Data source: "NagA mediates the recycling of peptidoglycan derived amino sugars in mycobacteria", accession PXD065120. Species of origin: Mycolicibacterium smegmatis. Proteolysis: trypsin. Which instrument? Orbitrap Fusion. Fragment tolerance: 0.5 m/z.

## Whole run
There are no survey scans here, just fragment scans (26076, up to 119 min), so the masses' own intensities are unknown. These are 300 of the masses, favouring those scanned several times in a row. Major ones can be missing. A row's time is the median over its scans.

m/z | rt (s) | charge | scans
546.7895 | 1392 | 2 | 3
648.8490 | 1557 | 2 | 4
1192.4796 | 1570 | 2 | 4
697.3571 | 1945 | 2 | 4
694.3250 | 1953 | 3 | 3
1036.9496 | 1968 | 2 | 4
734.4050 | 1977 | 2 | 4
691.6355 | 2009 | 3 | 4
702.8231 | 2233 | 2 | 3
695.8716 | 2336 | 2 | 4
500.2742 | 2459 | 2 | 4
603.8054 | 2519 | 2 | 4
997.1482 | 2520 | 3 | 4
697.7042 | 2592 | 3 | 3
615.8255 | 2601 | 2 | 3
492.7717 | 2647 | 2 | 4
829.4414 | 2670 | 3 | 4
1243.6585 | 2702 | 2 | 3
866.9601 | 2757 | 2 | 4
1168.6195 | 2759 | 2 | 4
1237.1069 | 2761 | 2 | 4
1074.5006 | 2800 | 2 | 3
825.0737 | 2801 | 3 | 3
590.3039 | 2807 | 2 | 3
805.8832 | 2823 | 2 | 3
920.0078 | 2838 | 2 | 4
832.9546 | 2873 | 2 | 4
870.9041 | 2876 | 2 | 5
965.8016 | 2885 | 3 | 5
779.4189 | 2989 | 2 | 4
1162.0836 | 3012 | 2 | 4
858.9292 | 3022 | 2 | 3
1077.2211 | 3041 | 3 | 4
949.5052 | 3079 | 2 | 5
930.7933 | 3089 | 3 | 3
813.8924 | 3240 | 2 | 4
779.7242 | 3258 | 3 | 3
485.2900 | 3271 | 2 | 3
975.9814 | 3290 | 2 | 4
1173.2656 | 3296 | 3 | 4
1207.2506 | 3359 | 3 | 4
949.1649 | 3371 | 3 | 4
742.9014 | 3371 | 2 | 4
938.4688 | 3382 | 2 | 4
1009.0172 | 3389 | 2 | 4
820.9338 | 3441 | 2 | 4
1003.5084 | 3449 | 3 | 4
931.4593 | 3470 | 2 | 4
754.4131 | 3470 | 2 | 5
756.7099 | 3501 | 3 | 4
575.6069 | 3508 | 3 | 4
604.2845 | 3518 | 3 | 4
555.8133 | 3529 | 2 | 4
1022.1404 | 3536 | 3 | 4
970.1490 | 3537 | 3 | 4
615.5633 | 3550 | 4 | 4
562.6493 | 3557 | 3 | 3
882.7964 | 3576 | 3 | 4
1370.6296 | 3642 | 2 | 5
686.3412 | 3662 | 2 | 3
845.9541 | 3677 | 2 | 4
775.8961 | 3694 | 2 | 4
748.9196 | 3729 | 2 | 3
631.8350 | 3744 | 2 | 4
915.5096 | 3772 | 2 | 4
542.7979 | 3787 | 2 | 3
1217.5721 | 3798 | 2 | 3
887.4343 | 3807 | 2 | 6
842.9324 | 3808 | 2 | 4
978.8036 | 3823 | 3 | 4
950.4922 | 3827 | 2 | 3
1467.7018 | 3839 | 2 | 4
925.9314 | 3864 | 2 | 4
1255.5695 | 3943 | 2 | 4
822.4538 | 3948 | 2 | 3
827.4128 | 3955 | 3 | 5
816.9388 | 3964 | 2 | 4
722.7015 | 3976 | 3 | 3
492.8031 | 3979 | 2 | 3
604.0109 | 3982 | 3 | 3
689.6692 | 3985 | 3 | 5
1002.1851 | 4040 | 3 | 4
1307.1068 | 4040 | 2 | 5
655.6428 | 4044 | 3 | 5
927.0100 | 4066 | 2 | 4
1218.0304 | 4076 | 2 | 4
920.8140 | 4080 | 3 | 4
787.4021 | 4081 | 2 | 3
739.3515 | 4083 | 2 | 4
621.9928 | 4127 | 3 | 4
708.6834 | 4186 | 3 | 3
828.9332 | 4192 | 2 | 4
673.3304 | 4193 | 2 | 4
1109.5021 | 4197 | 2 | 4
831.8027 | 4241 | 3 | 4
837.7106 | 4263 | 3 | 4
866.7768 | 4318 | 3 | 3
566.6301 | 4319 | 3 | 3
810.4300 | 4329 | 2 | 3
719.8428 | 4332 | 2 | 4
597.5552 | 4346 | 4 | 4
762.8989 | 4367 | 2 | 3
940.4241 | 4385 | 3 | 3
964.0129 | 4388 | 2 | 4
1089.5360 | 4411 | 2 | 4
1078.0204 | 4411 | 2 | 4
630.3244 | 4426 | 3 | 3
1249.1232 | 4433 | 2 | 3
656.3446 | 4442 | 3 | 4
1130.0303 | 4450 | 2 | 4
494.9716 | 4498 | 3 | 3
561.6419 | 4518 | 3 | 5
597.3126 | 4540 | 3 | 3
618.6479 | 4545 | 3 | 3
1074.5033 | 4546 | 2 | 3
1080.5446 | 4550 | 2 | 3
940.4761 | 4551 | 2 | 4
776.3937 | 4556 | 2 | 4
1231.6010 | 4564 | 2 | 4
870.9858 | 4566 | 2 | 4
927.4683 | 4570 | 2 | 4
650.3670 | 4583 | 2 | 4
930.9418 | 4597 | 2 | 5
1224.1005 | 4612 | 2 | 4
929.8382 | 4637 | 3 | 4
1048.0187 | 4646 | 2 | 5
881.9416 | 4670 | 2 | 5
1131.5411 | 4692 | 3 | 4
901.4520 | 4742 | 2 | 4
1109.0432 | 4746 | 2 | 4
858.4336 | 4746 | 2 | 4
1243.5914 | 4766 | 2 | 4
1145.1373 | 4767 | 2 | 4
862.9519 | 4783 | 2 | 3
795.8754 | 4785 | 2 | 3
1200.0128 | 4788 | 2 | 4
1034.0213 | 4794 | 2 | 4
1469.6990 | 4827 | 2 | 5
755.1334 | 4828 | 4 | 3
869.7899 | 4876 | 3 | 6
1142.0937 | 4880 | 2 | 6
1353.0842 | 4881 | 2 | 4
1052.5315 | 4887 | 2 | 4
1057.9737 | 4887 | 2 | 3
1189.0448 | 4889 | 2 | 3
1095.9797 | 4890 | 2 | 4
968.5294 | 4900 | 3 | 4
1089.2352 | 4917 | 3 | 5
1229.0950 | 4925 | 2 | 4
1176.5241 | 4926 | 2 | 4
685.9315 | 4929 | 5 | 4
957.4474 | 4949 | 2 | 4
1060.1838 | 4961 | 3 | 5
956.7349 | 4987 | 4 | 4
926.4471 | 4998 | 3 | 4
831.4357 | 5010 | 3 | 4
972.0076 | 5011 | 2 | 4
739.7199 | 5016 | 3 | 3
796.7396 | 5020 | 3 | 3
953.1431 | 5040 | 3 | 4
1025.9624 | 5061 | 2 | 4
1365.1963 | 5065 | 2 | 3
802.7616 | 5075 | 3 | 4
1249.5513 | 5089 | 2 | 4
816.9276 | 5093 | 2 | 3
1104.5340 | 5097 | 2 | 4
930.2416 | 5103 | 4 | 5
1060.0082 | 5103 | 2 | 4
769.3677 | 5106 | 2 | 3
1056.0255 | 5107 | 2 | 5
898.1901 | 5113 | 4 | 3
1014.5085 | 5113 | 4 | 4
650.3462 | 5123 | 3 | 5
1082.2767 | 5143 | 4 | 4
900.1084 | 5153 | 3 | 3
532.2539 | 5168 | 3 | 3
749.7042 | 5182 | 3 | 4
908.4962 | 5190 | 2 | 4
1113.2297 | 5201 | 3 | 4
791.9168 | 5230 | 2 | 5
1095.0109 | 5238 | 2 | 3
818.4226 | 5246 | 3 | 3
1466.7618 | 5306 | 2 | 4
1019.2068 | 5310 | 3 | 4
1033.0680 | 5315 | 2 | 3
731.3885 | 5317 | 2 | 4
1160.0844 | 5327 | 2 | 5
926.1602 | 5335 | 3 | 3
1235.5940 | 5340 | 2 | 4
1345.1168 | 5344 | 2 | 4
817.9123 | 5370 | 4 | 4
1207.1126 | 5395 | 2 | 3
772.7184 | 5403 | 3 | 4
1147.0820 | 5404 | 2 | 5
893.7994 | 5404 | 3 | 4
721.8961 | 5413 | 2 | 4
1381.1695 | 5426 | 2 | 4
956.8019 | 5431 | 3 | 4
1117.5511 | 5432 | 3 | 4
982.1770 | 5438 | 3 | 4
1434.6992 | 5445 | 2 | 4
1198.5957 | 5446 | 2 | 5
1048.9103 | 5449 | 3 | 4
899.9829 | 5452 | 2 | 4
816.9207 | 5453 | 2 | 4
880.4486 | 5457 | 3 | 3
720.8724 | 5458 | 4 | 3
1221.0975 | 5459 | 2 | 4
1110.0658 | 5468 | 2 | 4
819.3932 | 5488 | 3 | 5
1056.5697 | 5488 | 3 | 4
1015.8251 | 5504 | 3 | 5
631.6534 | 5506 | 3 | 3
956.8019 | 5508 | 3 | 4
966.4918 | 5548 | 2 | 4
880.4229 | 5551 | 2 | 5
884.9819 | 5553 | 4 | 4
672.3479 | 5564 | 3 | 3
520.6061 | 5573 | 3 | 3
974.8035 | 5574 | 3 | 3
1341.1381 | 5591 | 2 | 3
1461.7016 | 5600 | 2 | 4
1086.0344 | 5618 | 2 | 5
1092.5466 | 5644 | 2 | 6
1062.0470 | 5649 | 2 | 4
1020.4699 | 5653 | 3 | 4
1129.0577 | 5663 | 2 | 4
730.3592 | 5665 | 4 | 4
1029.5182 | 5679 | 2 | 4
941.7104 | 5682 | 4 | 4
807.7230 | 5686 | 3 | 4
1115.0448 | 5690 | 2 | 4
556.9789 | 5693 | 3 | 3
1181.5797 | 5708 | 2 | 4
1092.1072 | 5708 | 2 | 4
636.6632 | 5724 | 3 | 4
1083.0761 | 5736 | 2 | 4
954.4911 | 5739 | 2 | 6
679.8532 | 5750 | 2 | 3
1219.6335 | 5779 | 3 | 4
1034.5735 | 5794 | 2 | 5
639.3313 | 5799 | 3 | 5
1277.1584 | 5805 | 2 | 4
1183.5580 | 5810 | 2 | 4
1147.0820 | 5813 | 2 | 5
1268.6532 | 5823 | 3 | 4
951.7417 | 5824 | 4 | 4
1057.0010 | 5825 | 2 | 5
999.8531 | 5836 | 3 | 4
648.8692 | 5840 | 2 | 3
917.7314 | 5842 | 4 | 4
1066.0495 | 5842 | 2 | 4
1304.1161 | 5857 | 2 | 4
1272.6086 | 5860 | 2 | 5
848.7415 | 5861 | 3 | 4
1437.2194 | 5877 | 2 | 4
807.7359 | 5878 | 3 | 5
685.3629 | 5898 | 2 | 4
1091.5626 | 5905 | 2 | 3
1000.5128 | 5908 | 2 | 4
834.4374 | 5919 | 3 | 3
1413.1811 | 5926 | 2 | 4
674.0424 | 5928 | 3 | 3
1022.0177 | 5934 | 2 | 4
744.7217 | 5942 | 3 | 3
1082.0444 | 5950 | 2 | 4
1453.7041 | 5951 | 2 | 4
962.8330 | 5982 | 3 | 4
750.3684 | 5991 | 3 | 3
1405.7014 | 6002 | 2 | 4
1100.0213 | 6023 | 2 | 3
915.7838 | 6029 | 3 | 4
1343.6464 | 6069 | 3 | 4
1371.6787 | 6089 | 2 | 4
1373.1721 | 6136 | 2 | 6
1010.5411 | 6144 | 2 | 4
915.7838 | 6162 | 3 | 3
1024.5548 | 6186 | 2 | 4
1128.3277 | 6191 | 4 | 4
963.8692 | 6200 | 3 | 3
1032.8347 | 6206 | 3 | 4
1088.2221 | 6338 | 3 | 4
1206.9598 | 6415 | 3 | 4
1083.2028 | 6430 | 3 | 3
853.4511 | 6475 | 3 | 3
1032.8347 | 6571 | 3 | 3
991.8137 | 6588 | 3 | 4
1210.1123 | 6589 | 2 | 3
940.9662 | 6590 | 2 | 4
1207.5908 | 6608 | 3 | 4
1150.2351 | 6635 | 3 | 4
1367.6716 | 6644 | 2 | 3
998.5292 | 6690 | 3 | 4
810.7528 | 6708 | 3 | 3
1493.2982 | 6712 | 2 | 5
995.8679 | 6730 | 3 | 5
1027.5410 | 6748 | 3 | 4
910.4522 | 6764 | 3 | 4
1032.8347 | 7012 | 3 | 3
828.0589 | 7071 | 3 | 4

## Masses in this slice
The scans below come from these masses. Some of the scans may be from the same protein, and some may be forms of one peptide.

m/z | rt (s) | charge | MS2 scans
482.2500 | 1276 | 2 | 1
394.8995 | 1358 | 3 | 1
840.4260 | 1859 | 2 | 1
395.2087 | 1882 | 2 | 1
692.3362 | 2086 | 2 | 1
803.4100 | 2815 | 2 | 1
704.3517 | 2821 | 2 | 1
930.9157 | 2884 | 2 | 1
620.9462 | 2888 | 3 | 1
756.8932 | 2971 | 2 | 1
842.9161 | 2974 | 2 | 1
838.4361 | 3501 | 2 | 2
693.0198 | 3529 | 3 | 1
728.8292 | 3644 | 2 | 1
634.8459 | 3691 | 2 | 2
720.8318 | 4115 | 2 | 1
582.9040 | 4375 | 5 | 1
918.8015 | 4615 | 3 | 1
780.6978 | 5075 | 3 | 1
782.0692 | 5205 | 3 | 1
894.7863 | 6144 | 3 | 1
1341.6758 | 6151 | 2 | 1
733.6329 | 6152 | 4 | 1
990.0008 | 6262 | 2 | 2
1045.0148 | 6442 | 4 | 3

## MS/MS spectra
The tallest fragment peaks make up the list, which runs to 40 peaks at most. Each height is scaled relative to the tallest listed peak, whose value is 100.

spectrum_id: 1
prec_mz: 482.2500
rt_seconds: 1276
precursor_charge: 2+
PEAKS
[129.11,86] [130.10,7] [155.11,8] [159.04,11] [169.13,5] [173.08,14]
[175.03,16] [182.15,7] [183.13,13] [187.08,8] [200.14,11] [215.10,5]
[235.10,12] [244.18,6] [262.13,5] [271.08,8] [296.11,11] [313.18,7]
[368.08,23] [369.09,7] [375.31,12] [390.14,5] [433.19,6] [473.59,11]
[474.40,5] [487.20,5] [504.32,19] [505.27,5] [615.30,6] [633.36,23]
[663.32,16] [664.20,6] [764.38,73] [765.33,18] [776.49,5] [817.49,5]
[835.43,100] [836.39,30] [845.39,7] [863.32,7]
Top candidate: KAMEELSR (prob. 99%)
Protein: Ribosome-recycling factor (frr, A0QVE0)
Assigned peaks:
175.03,y1
182.15,b2-H2O
183.13,b2-NH3
200.14,b2
244.18,y2-H2O
262.13,y2
313.18,b3-H2O
375.31,y3
473.59,prec-H2O^2
487.20,y4-NH3
504.32,y4
505.27,y4 13C
615.30,y5-H2O
633.36,y5
764.38,y6
765.33,y6 13C
817.49,y7-H2O
835.43,y7
836.39,y7 13C

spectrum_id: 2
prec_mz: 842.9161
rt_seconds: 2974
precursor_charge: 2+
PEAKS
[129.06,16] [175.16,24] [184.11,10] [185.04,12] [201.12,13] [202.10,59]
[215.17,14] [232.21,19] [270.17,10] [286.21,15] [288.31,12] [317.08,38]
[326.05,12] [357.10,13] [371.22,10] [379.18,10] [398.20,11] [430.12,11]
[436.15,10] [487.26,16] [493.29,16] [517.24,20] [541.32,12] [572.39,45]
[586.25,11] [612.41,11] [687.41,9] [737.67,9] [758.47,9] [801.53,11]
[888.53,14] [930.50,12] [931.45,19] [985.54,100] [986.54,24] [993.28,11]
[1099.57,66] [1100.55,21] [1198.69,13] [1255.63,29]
Top candidate: NSDLGVNPSNDGNIIR (prob. 99%)
Protein: Ribosome-recycling factor (frr, A0QVE0)
Assigned peaks:
175.16,y1
184.11,b2-H2O
185.04,b2-NH3
202.10,b2
270.17,y2-H2O
288.31,y2
317.08,b3
430.12,b4
487.26,b5
493.29,y9^2
541.32,y10-H2O^2
572.39,y5
586.25,b6
687.41,y6
801.53,y7
888.53,y8
985.54,y9
986.54,y9 13C
1099.57,y10
1100.55,y10 13C
1198.69,y11
1255.63,y12

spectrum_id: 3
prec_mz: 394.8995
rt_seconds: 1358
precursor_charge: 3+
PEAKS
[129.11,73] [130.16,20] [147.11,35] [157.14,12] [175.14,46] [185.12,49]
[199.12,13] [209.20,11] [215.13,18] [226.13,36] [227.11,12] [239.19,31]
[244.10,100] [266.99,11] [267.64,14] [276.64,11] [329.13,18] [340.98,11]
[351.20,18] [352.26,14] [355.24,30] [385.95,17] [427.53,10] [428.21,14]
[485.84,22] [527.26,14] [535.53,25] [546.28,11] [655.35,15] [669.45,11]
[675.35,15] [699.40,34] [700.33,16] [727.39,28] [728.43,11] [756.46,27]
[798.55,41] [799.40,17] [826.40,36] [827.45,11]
Top candidate: KINALEPEIR (prob. 65%)
Protein: Steroid C26-monooxygenase (MSMEG_4887, A0R1V5), if the peptide is right
Assigned peaks:
157.14,y1-H2O
175.14,y1
209.20,y3^2
669.45,b6
756.46,y6

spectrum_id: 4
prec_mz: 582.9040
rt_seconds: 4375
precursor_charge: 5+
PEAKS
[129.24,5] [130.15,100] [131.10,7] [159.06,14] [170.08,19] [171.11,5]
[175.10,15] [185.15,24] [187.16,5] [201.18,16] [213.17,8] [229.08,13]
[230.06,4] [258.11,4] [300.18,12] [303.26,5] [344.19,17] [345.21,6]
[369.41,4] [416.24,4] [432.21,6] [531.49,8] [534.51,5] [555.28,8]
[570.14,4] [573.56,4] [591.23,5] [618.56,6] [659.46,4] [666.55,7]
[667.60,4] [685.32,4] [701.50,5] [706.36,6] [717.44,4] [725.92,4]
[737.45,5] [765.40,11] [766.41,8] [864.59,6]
Top candidate: TDAGFHHIVWALPGGTLFGIHQHDKR (prob. 60%)
Protein: Glyoxalase/bleomycin resistance protein/dioxygenase (MSMEG_4313, A0R0A1), if the peptide is right
Assigned peaks:
159.06,Imm-W
175.10,y1
303.26,y2
555.28,y4

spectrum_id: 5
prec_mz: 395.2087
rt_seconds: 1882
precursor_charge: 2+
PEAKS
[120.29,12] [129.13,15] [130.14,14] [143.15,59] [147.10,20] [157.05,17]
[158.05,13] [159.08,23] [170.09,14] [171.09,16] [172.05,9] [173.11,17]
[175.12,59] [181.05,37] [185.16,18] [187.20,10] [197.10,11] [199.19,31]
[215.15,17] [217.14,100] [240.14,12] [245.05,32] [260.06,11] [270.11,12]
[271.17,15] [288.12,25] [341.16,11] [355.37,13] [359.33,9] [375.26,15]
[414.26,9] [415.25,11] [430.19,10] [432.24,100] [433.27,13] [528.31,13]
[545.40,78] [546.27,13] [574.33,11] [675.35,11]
Top candidate: DELGSIR (prob. 99%)
Protein: Ribosome-recycling factor (frr, A0QVE0)
Assigned peaks:
157.05,y1-H2O
175.12,y1
217.14,a2
245.05,b2
270.11,y2-H2O
271.17,y2-NH3
288.12,y2
375.26,y3
414.26,y4-H2O
415.25,b4 or y4-NH3
432.24,y4
433.27,y4 13C
528.31,y5-NH3
545.40,y5
546.27,y5 13C

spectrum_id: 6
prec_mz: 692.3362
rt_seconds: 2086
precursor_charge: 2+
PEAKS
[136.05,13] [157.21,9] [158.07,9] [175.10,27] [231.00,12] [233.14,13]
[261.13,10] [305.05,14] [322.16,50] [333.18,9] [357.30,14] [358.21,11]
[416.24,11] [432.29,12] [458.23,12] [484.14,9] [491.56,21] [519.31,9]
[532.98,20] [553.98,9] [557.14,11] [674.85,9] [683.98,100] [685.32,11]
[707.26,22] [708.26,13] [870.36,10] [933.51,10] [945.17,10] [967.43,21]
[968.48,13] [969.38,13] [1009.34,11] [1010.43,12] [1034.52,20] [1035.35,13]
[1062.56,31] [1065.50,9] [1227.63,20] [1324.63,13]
Top candidate: RAEAEQFTEFR (prob. 99%)
Protein: Glyoxalase/bleomycin resistance protein/dioxygenase (MSMEG_4313, A0R0A1)
Assigned peaks:
157.21,y1-H2O
175.10,y1
322.16,y2
357.30,b3
557.14,b5
685.32,b6
933.51,b8
1010.43,y8-NH3
1034.52,a9
1062.56,b9
1227.63,y10

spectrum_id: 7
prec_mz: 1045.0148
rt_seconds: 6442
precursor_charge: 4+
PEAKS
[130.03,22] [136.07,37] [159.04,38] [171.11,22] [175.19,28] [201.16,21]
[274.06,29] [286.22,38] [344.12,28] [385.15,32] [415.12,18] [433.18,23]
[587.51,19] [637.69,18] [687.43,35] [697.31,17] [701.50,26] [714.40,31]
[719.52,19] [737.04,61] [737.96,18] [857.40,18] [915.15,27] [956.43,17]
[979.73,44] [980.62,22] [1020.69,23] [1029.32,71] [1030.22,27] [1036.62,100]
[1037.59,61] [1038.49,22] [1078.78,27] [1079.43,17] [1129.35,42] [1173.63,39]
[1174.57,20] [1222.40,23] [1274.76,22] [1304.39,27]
Top candidate: VADIDLFDHM(ox)NNAVYWTVVEDYLYTHPELLAQPLR (prob. 99%)
Protein: Acyl-ACP thioesterase superfamily protein (MSMEG_0909, A0QQX4)
Assigned peaks:
136.07,Imm-Y
159.04,Imm-W
171.11,b2
175.19,y1
286.22,b3
385.15,y3
587.51,b10^2 or y10^2
697.31,y6
701.50,b12^2
719.52,y12^2 or y18^3
737.04,b13^2
857.40,y14^2
915.15,y15^2
979.73,y16^2
1029.32,y17^2
1036.62,y9
1037.59,y9 13C
1078.78,y18^2
1129.35,y19^2
1173.63,y10 or b10
1222.40,y20^2 or b31^3
1274.76,y11

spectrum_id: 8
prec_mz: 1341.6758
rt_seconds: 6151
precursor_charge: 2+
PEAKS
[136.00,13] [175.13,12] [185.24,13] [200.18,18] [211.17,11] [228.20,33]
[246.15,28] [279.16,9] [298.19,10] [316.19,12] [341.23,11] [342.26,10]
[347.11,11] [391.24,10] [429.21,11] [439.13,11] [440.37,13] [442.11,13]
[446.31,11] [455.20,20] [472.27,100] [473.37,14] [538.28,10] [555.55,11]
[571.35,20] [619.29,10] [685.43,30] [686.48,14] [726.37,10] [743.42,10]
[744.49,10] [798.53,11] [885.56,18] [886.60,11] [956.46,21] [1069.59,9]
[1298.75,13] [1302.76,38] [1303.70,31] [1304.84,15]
Top candidate: INIDYYGSM(ox)TPITQLASINVPEAR (prob. 99%)
Protein: Ribosome-recycling factor (frr, A0QVE0)
Assigned peaks:
136.00,Imm-Y
175.13,y1
200.18,a2
211.17,b2-NH3
228.20,b2
246.15,y2
341.23,b3
439.13,b4-NH3
455.20,y4-NH3
472.27,y4
473.37,y4 13C
571.35,y5
619.29,b5
685.43,y6
686.48,y6 13C
798.53,y7
885.56,y8
886.60,y8 13C
956.46,y9
1069.59,y10
1298.75,y12

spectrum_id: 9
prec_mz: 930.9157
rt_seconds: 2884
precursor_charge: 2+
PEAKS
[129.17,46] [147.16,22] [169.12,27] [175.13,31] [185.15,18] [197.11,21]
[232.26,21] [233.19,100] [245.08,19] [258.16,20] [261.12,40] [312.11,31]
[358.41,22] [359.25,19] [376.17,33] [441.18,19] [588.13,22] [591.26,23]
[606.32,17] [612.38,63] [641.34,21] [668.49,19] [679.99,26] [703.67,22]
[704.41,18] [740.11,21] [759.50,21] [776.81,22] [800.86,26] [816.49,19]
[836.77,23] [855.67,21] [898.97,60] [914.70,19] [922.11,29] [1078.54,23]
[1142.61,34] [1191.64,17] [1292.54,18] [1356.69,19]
Top candidate: M(ox)IDETLFDAEEKM(ox)EK (prob. 99%)
Protein: Ribosome-recycling factor (frr, A0QVE0)
Assigned peaks:
129.17,y1-H2O
147.16,y1
233.19,a2
258.16,y2-H2O
261.12,b2
376.17,b3
441.18,y7^2
588.13,b5-H2O
606.32,b5
800.86,y13^2
922.11,prec-H2O^2
1142.61,y9
1292.54,b11-H2O
1356.69,y11

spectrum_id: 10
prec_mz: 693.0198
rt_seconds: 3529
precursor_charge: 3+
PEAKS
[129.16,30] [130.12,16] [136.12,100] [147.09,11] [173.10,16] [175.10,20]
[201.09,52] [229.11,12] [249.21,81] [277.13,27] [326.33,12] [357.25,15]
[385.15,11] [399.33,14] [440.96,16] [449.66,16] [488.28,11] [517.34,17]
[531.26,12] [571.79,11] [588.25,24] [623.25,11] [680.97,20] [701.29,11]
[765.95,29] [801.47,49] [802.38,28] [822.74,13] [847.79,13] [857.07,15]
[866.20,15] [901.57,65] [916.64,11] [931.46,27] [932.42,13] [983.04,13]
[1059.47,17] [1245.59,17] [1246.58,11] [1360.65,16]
Top candidate: DLDKSTHTYTAQIDELVK (prob. 90%)
Protein: Ribosome-recycling factor (frr, A0QVE0)
Assigned peaks:
129.16,y1-H2O
136.12,Imm-Y
147.09,y1
201.09,a2
229.11,b2
399.33,b7^2
449.66,b8^2
488.28,y4
531.26,b9^2 or a5
916.64,b16^2

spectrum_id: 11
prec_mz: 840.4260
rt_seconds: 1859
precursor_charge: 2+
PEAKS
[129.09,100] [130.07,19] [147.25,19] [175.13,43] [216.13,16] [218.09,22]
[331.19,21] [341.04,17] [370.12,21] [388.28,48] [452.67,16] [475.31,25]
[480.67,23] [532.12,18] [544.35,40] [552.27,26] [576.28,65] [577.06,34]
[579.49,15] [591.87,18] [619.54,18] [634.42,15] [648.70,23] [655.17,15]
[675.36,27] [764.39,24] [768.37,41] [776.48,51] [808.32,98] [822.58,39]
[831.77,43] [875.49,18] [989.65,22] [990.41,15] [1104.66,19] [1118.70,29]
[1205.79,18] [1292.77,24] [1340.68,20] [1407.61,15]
Top candidate: GSKDSSENSLVSTGLAK (prob. 99%)
Protein: Acyl-ACP thioesterase superfamily protein (MSMEG_0909, A0QQX4)
Assigned peaks:
129.09,y1-H2O
147.25,y1
218.09,y2
331.19,y3
370.12,b4-H2O
388.28,b4 or y4
475.31,b5
544.35,b6-H2O
576.28,y6
675.36,y7
768.37,y15^2
831.77,prec-H2O^2
875.49,y9 or b9-NH3
989.65,y10
1104.66,b11
1118.70,y11
1205.79,y12
1292.77,y13 or b13
1407.61,y14

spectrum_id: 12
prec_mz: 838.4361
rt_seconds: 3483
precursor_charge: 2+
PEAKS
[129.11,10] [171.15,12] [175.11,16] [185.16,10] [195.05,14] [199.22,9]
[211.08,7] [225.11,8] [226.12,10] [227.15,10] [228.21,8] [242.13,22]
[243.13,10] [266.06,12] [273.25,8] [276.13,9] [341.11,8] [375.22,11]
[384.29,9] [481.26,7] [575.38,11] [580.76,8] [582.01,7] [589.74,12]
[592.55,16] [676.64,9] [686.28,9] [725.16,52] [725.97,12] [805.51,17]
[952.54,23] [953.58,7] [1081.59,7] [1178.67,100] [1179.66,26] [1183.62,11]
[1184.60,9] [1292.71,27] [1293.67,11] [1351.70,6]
Top candidate: AALQNPEFTETVVTR (prob. 99%)
Protein: Probable nitronate monooxygenase (MSMEG_4971, A0R234)
Assigned peaks:
175.11,y1
276.13,y2
375.22,y3
384.29,b4
481.26,b5-NH3
575.38,y5
589.74,y10^2
805.51,y7
952.54,y8
953.58,y8 13C
1081.59,y9
1178.67,y10
1179.66,y10 13C
1292.71,y11
1293.67,y11 13C

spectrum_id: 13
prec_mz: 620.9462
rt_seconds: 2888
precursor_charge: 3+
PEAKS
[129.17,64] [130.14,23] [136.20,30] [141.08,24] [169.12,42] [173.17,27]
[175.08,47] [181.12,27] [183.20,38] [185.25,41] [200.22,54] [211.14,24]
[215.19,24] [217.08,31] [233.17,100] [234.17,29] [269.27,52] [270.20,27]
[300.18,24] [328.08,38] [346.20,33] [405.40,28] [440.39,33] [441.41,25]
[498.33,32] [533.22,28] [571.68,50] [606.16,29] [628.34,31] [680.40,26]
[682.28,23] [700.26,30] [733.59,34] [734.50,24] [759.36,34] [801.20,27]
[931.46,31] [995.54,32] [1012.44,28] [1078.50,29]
Top candidate: M(ox)IDETLFDAEEKM(ox)EK (prob. 99%)
Protein: Ribosome-recycling factor (frr, A0QVE0)
Assigned peaks:
129.17,y1-H2O
233.17,a2
405.40,y6^2
498.33,y8^2
533.22,y4-H2O
571.68,y9^2
606.16,b5
628.34,y10^2
680.40,y5
801.20,y13^2
995.54,y8

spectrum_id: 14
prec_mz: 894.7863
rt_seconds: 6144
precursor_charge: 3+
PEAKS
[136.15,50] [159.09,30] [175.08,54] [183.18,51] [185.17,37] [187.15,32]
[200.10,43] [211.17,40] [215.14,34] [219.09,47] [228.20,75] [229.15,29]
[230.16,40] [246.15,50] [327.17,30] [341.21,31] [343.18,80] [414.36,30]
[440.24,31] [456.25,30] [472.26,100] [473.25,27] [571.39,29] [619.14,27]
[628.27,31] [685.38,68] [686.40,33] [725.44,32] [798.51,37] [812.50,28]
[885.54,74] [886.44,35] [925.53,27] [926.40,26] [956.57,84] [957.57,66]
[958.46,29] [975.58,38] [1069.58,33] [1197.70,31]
The same neutral mass as scan 8, in a different charge state and at about the same time. Shared peaks include scan 8's y2, y4, y5, y6, y7, y8, y9 and y10.
Top candidate: INIDYYGSM(ox)TPITQLASINVPEAR (prob. 99%)
Protein: Ribosome-recycling factor (frr, A0QVE0)
Assigned peaks:
136.15,Imm-Y
175.08,y1
200.10,a2
211.17,b2-NH3
228.20,b2 or y2-H2O
246.15,y2
341.21,b3
343.18,y6^2
456.25,b4
472.26,y4
473.25,y4 13C
571.39,y5
619.14,b5
685.38,y6
686.40,y6 13C
798.51,y7
885.54,y8
886.44,y8 13C
956.57,y9
1069.58,y10
1197.70,y11

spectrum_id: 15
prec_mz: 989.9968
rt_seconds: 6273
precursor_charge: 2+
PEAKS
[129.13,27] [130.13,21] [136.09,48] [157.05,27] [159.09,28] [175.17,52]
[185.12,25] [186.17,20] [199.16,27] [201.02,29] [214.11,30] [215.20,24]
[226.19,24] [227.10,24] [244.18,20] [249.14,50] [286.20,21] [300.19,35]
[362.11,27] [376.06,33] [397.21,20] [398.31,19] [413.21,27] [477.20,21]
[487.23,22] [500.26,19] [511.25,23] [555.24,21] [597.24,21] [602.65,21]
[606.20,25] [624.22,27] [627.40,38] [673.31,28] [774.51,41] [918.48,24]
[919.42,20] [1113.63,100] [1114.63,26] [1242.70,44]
Top candidate: TM(ox)IDM(ox)IEPIEFPELLR (prob. 99%)
Protein: Acyl-ACP thioesterase superfamily protein (MSMEG_0909, A0QQX4)
Assigned peaks:
157.05,y1-H2O
175.17,y1
249.14,b2
362.11,b3
477.20,b4
606.20,b5-H2O
624.22,b5
627.40,y5
774.51,y6
1113.63,y9
1114.63,y9 13C
1242.70,y10

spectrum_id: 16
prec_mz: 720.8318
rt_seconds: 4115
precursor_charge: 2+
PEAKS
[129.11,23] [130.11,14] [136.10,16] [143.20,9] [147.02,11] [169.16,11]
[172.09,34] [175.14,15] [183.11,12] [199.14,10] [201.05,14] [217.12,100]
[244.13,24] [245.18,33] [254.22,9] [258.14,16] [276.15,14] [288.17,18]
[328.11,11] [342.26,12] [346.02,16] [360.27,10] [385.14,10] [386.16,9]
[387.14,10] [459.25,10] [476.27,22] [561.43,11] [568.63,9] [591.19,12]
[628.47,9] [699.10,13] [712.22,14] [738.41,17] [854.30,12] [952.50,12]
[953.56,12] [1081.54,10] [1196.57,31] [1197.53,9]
Top candidate: MIDETLFDAEEK (prob. 99%)
Protein: Ribosome-recycling factor (frr, A0QVE0)
Assigned peaks:
129.11,y1-H2O
147.02,y1
217.12,a2
245.18,b2
258.14,y2-H2O
276.15,y2
342.26,b3-H2O
360.27,b3
387.14,y3-H2O
459.25,y4-NH3
476.27,y4
591.19,y5
738.41,y6
952.50,y8
1081.54,y9
1196.57,y10
1197.53,y10 13C

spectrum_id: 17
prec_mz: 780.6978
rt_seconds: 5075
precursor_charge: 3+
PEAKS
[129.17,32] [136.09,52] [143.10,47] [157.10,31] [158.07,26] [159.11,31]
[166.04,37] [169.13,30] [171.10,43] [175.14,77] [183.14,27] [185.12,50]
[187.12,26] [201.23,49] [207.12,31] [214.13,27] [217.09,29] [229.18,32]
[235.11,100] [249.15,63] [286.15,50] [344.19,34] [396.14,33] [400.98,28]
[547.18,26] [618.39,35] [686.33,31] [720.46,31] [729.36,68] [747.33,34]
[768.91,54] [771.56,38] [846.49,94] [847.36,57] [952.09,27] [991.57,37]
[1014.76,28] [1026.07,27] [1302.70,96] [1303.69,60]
Top candidate: TM(ox)M(ox)PVPDPHPDVFDTGWPLR (prob. 90%)
Protein: Acyl-ACP thioesterase superfamily protein (MSMEG_0909, A0QQX4)
Assigned peaks:
157.10,y1-H2O
159.11,Imm-W
175.14,y1
249.15,b2
286.15,y4^2
396.14,b3
720.46,y12^2
729.36,y6
747.33,y19^3
768.91,y13^2
991.57,y8
1302.70,y11
1303.69,y11 13C

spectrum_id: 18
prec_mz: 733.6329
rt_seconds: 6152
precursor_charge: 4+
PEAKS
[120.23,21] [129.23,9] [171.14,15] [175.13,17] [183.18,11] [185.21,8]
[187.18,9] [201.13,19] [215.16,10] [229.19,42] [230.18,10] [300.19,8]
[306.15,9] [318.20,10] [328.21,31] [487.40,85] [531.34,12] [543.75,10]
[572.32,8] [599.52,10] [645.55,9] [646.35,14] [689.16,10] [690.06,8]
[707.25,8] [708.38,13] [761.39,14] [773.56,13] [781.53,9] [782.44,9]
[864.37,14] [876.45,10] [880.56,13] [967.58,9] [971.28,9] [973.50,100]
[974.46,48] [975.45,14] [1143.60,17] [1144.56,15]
Top candidate: LDVVADLRPEVVSFTFGLPDDDEVKR (prob. 90%)
Protein: Probable nitronate monooxygenase (MSMEG_4971, A0R234)
Assigned peaks:
120.23,Imm-F
175.13,y1
201.13,a2
229.19,b2
300.19,a3
328.21,b3
487.40,y8^2
531.34,y4
543.75,y9^2
572.32,y10^2
646.35,y5
708.38,b7-H2O
761.39,y6
876.45,y7
971.28,b18-H2O^2
973.50,y8
974.46,y8 13C
1143.60,y10
1144.56,y10 13C

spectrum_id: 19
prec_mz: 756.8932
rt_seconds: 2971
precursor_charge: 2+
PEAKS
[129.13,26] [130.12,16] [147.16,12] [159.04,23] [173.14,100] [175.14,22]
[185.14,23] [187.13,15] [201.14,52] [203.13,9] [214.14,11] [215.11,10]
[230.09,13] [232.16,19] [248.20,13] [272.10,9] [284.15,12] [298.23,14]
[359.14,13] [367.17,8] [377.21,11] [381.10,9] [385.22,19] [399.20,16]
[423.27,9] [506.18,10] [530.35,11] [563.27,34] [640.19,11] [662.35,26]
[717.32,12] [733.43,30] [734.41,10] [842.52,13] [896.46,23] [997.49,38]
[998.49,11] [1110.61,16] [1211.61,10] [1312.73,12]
Top candidate: TVTTLTYAVGEETK (prob. 99%)
Protein: Acyl-ACP thioesterase superfamily protein (MSMEG_0909, A0QQX4)
Assigned peaks:
129.13,y1-H2O
147.16,y1
173.14,a2
201.14,b2
230.09,y2-H2O
248.20,y2
284.15,b3-H2O
359.14,y3-H2O
367.17,y7^2
377.21,y3
385.22,b4-H2O
506.18,y4
563.27,y5
662.35,y6
733.43,y7
734.41,y7 13C
896.46,y8
997.49,y9
998.49,y9 13C
1110.61,y10
1211.61,y11
1312.73,y12

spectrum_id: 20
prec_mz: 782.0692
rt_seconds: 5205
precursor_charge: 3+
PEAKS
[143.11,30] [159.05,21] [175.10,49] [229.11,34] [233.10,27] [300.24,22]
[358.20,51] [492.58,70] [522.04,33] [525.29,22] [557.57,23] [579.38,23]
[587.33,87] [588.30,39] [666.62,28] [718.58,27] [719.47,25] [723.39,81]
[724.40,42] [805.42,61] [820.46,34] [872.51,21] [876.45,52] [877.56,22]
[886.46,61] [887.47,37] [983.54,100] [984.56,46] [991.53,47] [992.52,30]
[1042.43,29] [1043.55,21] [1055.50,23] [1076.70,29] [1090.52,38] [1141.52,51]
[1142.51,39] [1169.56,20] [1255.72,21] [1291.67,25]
Top candidate: LDELGIAHGGIVDAPYGSGLSFR (prob. 99%)
Protein: Glyoxalase/bleomycin resistance protein/dioxygenase (MSMEG_4313, A0R0A1)
Assigned peaks:
175.10,y1
229.11,b2
358.20,b3
579.38,y5
723.39,y7
724.40,y7 13C
886.46,y8
887.47,y8 13C
983.54,y9
984.56,y9 13C
1076.70,b22-H2O^2 or b11
1169.56,y11

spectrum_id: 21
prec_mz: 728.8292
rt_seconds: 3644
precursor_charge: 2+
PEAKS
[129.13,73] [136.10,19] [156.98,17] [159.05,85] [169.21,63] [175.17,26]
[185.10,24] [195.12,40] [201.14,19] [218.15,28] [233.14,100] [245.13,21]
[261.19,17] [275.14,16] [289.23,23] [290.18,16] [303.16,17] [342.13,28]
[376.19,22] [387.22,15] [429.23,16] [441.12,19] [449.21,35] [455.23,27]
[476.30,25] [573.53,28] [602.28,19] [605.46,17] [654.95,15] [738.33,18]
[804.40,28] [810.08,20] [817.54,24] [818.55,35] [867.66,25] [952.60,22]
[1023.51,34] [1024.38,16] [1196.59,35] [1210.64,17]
Compared with scan 16, the neutral mass is about 15.99 Da heavier. Shared peaks include scan 16's y4, y6, y8 and y10. Moved by the same mass: that scan's b2 to 261.19, b3 to 376.19.
Top candidate: M(ox)IDETLFDAEEK (prob. 99%)
Protein: Ribosome-recycling factor (frr, A0QVE0)
Assigned peaks:
129.13,y1-H2O
233.14,a2
261.19,b2
376.19,b3
387.22,y3-H2O
476.30,y4
738.33,y6
952.60,y8
1196.59,y10

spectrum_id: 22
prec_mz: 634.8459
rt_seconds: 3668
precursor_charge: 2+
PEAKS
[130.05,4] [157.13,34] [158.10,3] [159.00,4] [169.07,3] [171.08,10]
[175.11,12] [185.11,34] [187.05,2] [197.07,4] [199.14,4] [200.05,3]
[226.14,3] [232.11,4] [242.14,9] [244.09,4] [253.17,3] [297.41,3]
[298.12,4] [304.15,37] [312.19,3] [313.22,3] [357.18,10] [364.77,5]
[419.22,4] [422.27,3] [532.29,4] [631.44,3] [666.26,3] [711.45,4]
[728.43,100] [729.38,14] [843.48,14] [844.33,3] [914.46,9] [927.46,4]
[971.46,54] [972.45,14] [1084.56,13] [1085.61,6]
Top candidate: ALIGADPVLDER (prob. 99%)
Protein: Glyoxalase/bleomycin resistance protein/dioxygenase (MSMEG_4313, A0R0A1)
Assigned peaks:
157.13,a2 or y1-H2O
175.11,y1
185.11,b2
298.12,b3
304.15,y2
364.77,y6^2
419.22,y3
422.27,y7^2
532.29,y4
631.44,y5
711.45,y6-NH3
728.43,y6
729.38,y6 13C
843.48,y7
844.33,y7 13C
914.46,y8
971.46,y9
972.45,y9 13C
1084.56,y10
1085.61,y10 13C

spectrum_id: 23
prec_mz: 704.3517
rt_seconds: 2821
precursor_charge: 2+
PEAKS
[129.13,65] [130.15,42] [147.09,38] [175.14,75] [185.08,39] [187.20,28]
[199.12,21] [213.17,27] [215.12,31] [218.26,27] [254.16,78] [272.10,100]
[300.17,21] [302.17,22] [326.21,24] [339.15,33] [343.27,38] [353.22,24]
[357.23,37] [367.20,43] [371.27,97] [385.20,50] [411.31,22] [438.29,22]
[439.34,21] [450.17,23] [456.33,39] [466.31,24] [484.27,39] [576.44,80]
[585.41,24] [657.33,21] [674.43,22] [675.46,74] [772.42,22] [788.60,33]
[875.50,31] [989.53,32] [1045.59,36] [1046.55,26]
Compared with scan 11, this peptide measures about 272.15 Da lighter. The peaks in common include scan 11's y1, y2, y6, y7 and y10.
Top candidate: DSSENSLVSTGLAK (prob. 99%)
Protein: Acyl-ACP thioesterase superfamily protein (MSMEG_0909, A0QQX4)
Assigned peaks:
129.13,y1-H2O
147.09,y1
175.14,a2
185.08,b2-H2O
218.26,y2
272.10,b3-H2O
438.29,y9^2
576.44,y6
657.33,y7-H2O
675.46,y7
788.60,y8
875.50,y9
989.53,y10

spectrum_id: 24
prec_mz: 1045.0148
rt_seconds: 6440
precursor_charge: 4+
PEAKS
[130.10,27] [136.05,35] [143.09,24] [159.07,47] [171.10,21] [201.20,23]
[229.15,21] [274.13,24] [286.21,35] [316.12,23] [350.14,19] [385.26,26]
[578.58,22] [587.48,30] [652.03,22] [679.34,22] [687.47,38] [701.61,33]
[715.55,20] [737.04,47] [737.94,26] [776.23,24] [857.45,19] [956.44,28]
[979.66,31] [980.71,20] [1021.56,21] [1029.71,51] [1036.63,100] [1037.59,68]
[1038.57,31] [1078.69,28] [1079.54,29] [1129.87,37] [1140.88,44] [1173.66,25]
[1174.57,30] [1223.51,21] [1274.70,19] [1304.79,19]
Same precursor as scan 7 and at about the same time. Recurring here: scan 7's b12^2, b13^2, y3, y9, y11, y14^2, y16^2 and y18^2.
Top candidate: VADIDLFDHM(ox)NNAVYWTVVEDYLYTHPELLAQPLR (prob. 90%)
Protein: Acyl-ACP thioesterase superfamily protein (MSMEG_0909, A0QQX4)
Assigned peaks:
136.05,Imm-Y
143.09,a2
159.07,Imm-W
171.10,b2
286.21,b3
385.26,y3
587.48,b10^2 or y10^2
679.34,y6-H2O
701.61,b12^2
737.04,b13^2
776.23,y13^2
857.45,y14^2
979.66,y16^2
1036.63,y9
1037.59,y9 13C
1078.69,y18^2
1173.66,y10
1223.51,b21-H2O^2
1274.70,y11

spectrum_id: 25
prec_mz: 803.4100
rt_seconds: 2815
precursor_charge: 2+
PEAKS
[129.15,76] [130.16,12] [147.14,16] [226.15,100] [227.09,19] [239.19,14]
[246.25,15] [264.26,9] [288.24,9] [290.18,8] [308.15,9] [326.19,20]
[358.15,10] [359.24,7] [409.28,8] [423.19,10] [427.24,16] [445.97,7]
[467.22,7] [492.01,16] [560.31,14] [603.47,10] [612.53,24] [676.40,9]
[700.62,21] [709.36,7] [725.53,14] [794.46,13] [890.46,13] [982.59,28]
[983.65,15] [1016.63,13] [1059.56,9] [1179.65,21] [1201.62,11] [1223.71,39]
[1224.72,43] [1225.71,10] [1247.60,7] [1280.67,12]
Top candidate: STHTYTAQIDELVK (prob. 99%)
Protein: Ribosome-recycling factor (frr, A0QVE0)
Assigned peaks:
129.15,y1-H2O
147.14,y1
246.25,y2
308.15,b3-H2O
326.19,b3
409.28,b4-H2O
427.24,b4
445.97,b8^2
603.47,y5
700.62,y12-H2O^2
709.36,y12^2
794.46,prec-H2O^2
890.46,b8
1016.63,y9
1179.65,y10
1247.60,b11
1280.67,y11

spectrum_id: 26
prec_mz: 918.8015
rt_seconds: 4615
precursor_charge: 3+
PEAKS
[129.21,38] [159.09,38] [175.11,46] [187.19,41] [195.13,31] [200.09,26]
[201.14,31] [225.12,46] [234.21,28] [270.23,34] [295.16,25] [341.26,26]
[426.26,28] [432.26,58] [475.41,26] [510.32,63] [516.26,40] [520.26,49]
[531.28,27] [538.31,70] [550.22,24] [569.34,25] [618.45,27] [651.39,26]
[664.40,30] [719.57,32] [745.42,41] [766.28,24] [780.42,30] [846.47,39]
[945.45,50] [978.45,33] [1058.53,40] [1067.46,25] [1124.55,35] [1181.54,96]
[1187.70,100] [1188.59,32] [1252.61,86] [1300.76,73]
Top candidate: TDAGFHHIVWALPGGTLFGIHQHDK (prob. 90%)
Protein: Glyoxalase/bleomycin resistance protein/dioxygenase (MSMEG_4313, A0R0A1)
Assigned peaks:
129.21,y1-H2O
159.09,Imm-W
200.09,y3^2 or b2-NH3
531.28,y15^3
618.45,b11^2
664.40,y5
766.28,b7
780.42,b15^2
978.45,b9
1252.61,y11

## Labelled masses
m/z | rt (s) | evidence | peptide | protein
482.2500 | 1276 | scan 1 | KAMEELSR | frr
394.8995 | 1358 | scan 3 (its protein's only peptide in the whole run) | KINALEPEIR (uncertain) | Steroid C26-monooxygenase (A0R1V5), if the peptide is right (rests on one peptide)
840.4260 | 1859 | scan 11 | GSKDSSENSLVSTGLAK | Acyl-ACP thioesterase superfamily protein (A0QQX4)
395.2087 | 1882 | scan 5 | DELGSIR | frr
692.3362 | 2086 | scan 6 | RAEAEQFTEFR | Glyoxalase/bleomycin resistance protein/dioxygenase (A0R0A1)
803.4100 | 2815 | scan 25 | STHTYTAQIDELVK | frr
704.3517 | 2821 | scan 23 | DSSENSLVSTGLAK | Acyl-ACP thioesterase superfamily protein (A0QQX4)
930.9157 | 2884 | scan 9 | M(ox)IDETLFDAEEKM(ox)EK | frr
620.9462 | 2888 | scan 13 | M(ox)IDETLFDAEEKM(ox)EK | frr
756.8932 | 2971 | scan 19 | TVTTLTYAVGEETK | Acyl-ACP thioesterase superfamily protein (A0QQX4)
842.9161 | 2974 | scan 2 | NSDLGVNPSNDGNIIR | frr
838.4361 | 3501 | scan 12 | AALQNPEFTETVVTR | Probable nitronate monooxygenase (A0R234)
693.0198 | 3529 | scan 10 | DLDKSTHTYTAQIDELVK | frr
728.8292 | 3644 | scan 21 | M(ox)IDETLFDAEEK | frr
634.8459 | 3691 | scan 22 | ALIGADPVLDER | Glyoxalase/bleomycin resistance protein/dioxygenase (A0R0A1)
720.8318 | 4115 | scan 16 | MIDETLFDAEEK | frr
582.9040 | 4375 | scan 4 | TDAGFHHIVWALPGGTLFGIHQHDKR (uncertain) | Glyoxalase/bleomycin resistance protein/dioxygenase (A0R0A1), if the peptide is right
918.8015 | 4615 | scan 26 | TDAGFHHIVWALPGGTLFGIHQHDK | Glyoxalase/bleomycin resistance protein/dioxygenase (A0R0A1)
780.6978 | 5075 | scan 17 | TM(ox)M(ox)PVPDPHPDVFDTGWPLR | Acyl-ACP thioesterase superfamily protein (A0QQX4)
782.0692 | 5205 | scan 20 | LDELGIAHGGIVDAPYGSGLSFR | Glyoxalase/bleomycin resistance protein/dioxygenase (A0R0A1)
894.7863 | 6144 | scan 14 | INIDYYGSM(ox)TPITQLASINVPEAR | frr
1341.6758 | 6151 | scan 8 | INIDYYGSM(ox)TPITQLASINVPEAR | frr
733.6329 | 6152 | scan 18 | LDVVADLRPEVVSFTFGLPDDDEVKR | Probable nitronate monooxygenase (A0R234)
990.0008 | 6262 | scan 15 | TM(ox)IDM(ox)IEPIEFPELLR | Acyl-ACP thioesterase superfamily protein (A0QQX4)
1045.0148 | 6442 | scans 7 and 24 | VADIDLFDHM(ox)NNAVYWTVVEDYLYTHPELLAQPLR | Acyl-ACP thioesterase superfamily protein (A0QQX4)

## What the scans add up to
- Scans 1, 2, 5, 8, 9, 10, 13, 14, 16, 21 and 25: 8 peptides of Ribosome-recycling factor (frr, A0QVE0). These scans cover residues 1-15, 22-28, 40-63, 84-99, 134-141 and 159-176 of its 185 residues.
- Scans 6, 20, 22 and 26: 4 peptides of Glyoxalase/bleomycin resistance protein/dioxygenase (MSMEG_4313, A0R0A1). These scans cover residues 33-80 and 103-125 of its 138 residues. Scan 4 may belong here too.
- Scans 7, 11, 15, 17, 19, 23 and 24: 6 peptides of Acyl-ACP thioesterase superfamily protein (MSMEG_0909, A0QQX4). These scans cover residues 7-43, 87-102, 189-223 and 261-274 of its 282 residues.
- Scans 12 and 18: 2 peptides of Probable nitronate monooxygenase (MSMEG_4971, A0R234). These scans cover residues 115-140 and 252-266 of its 340 residues.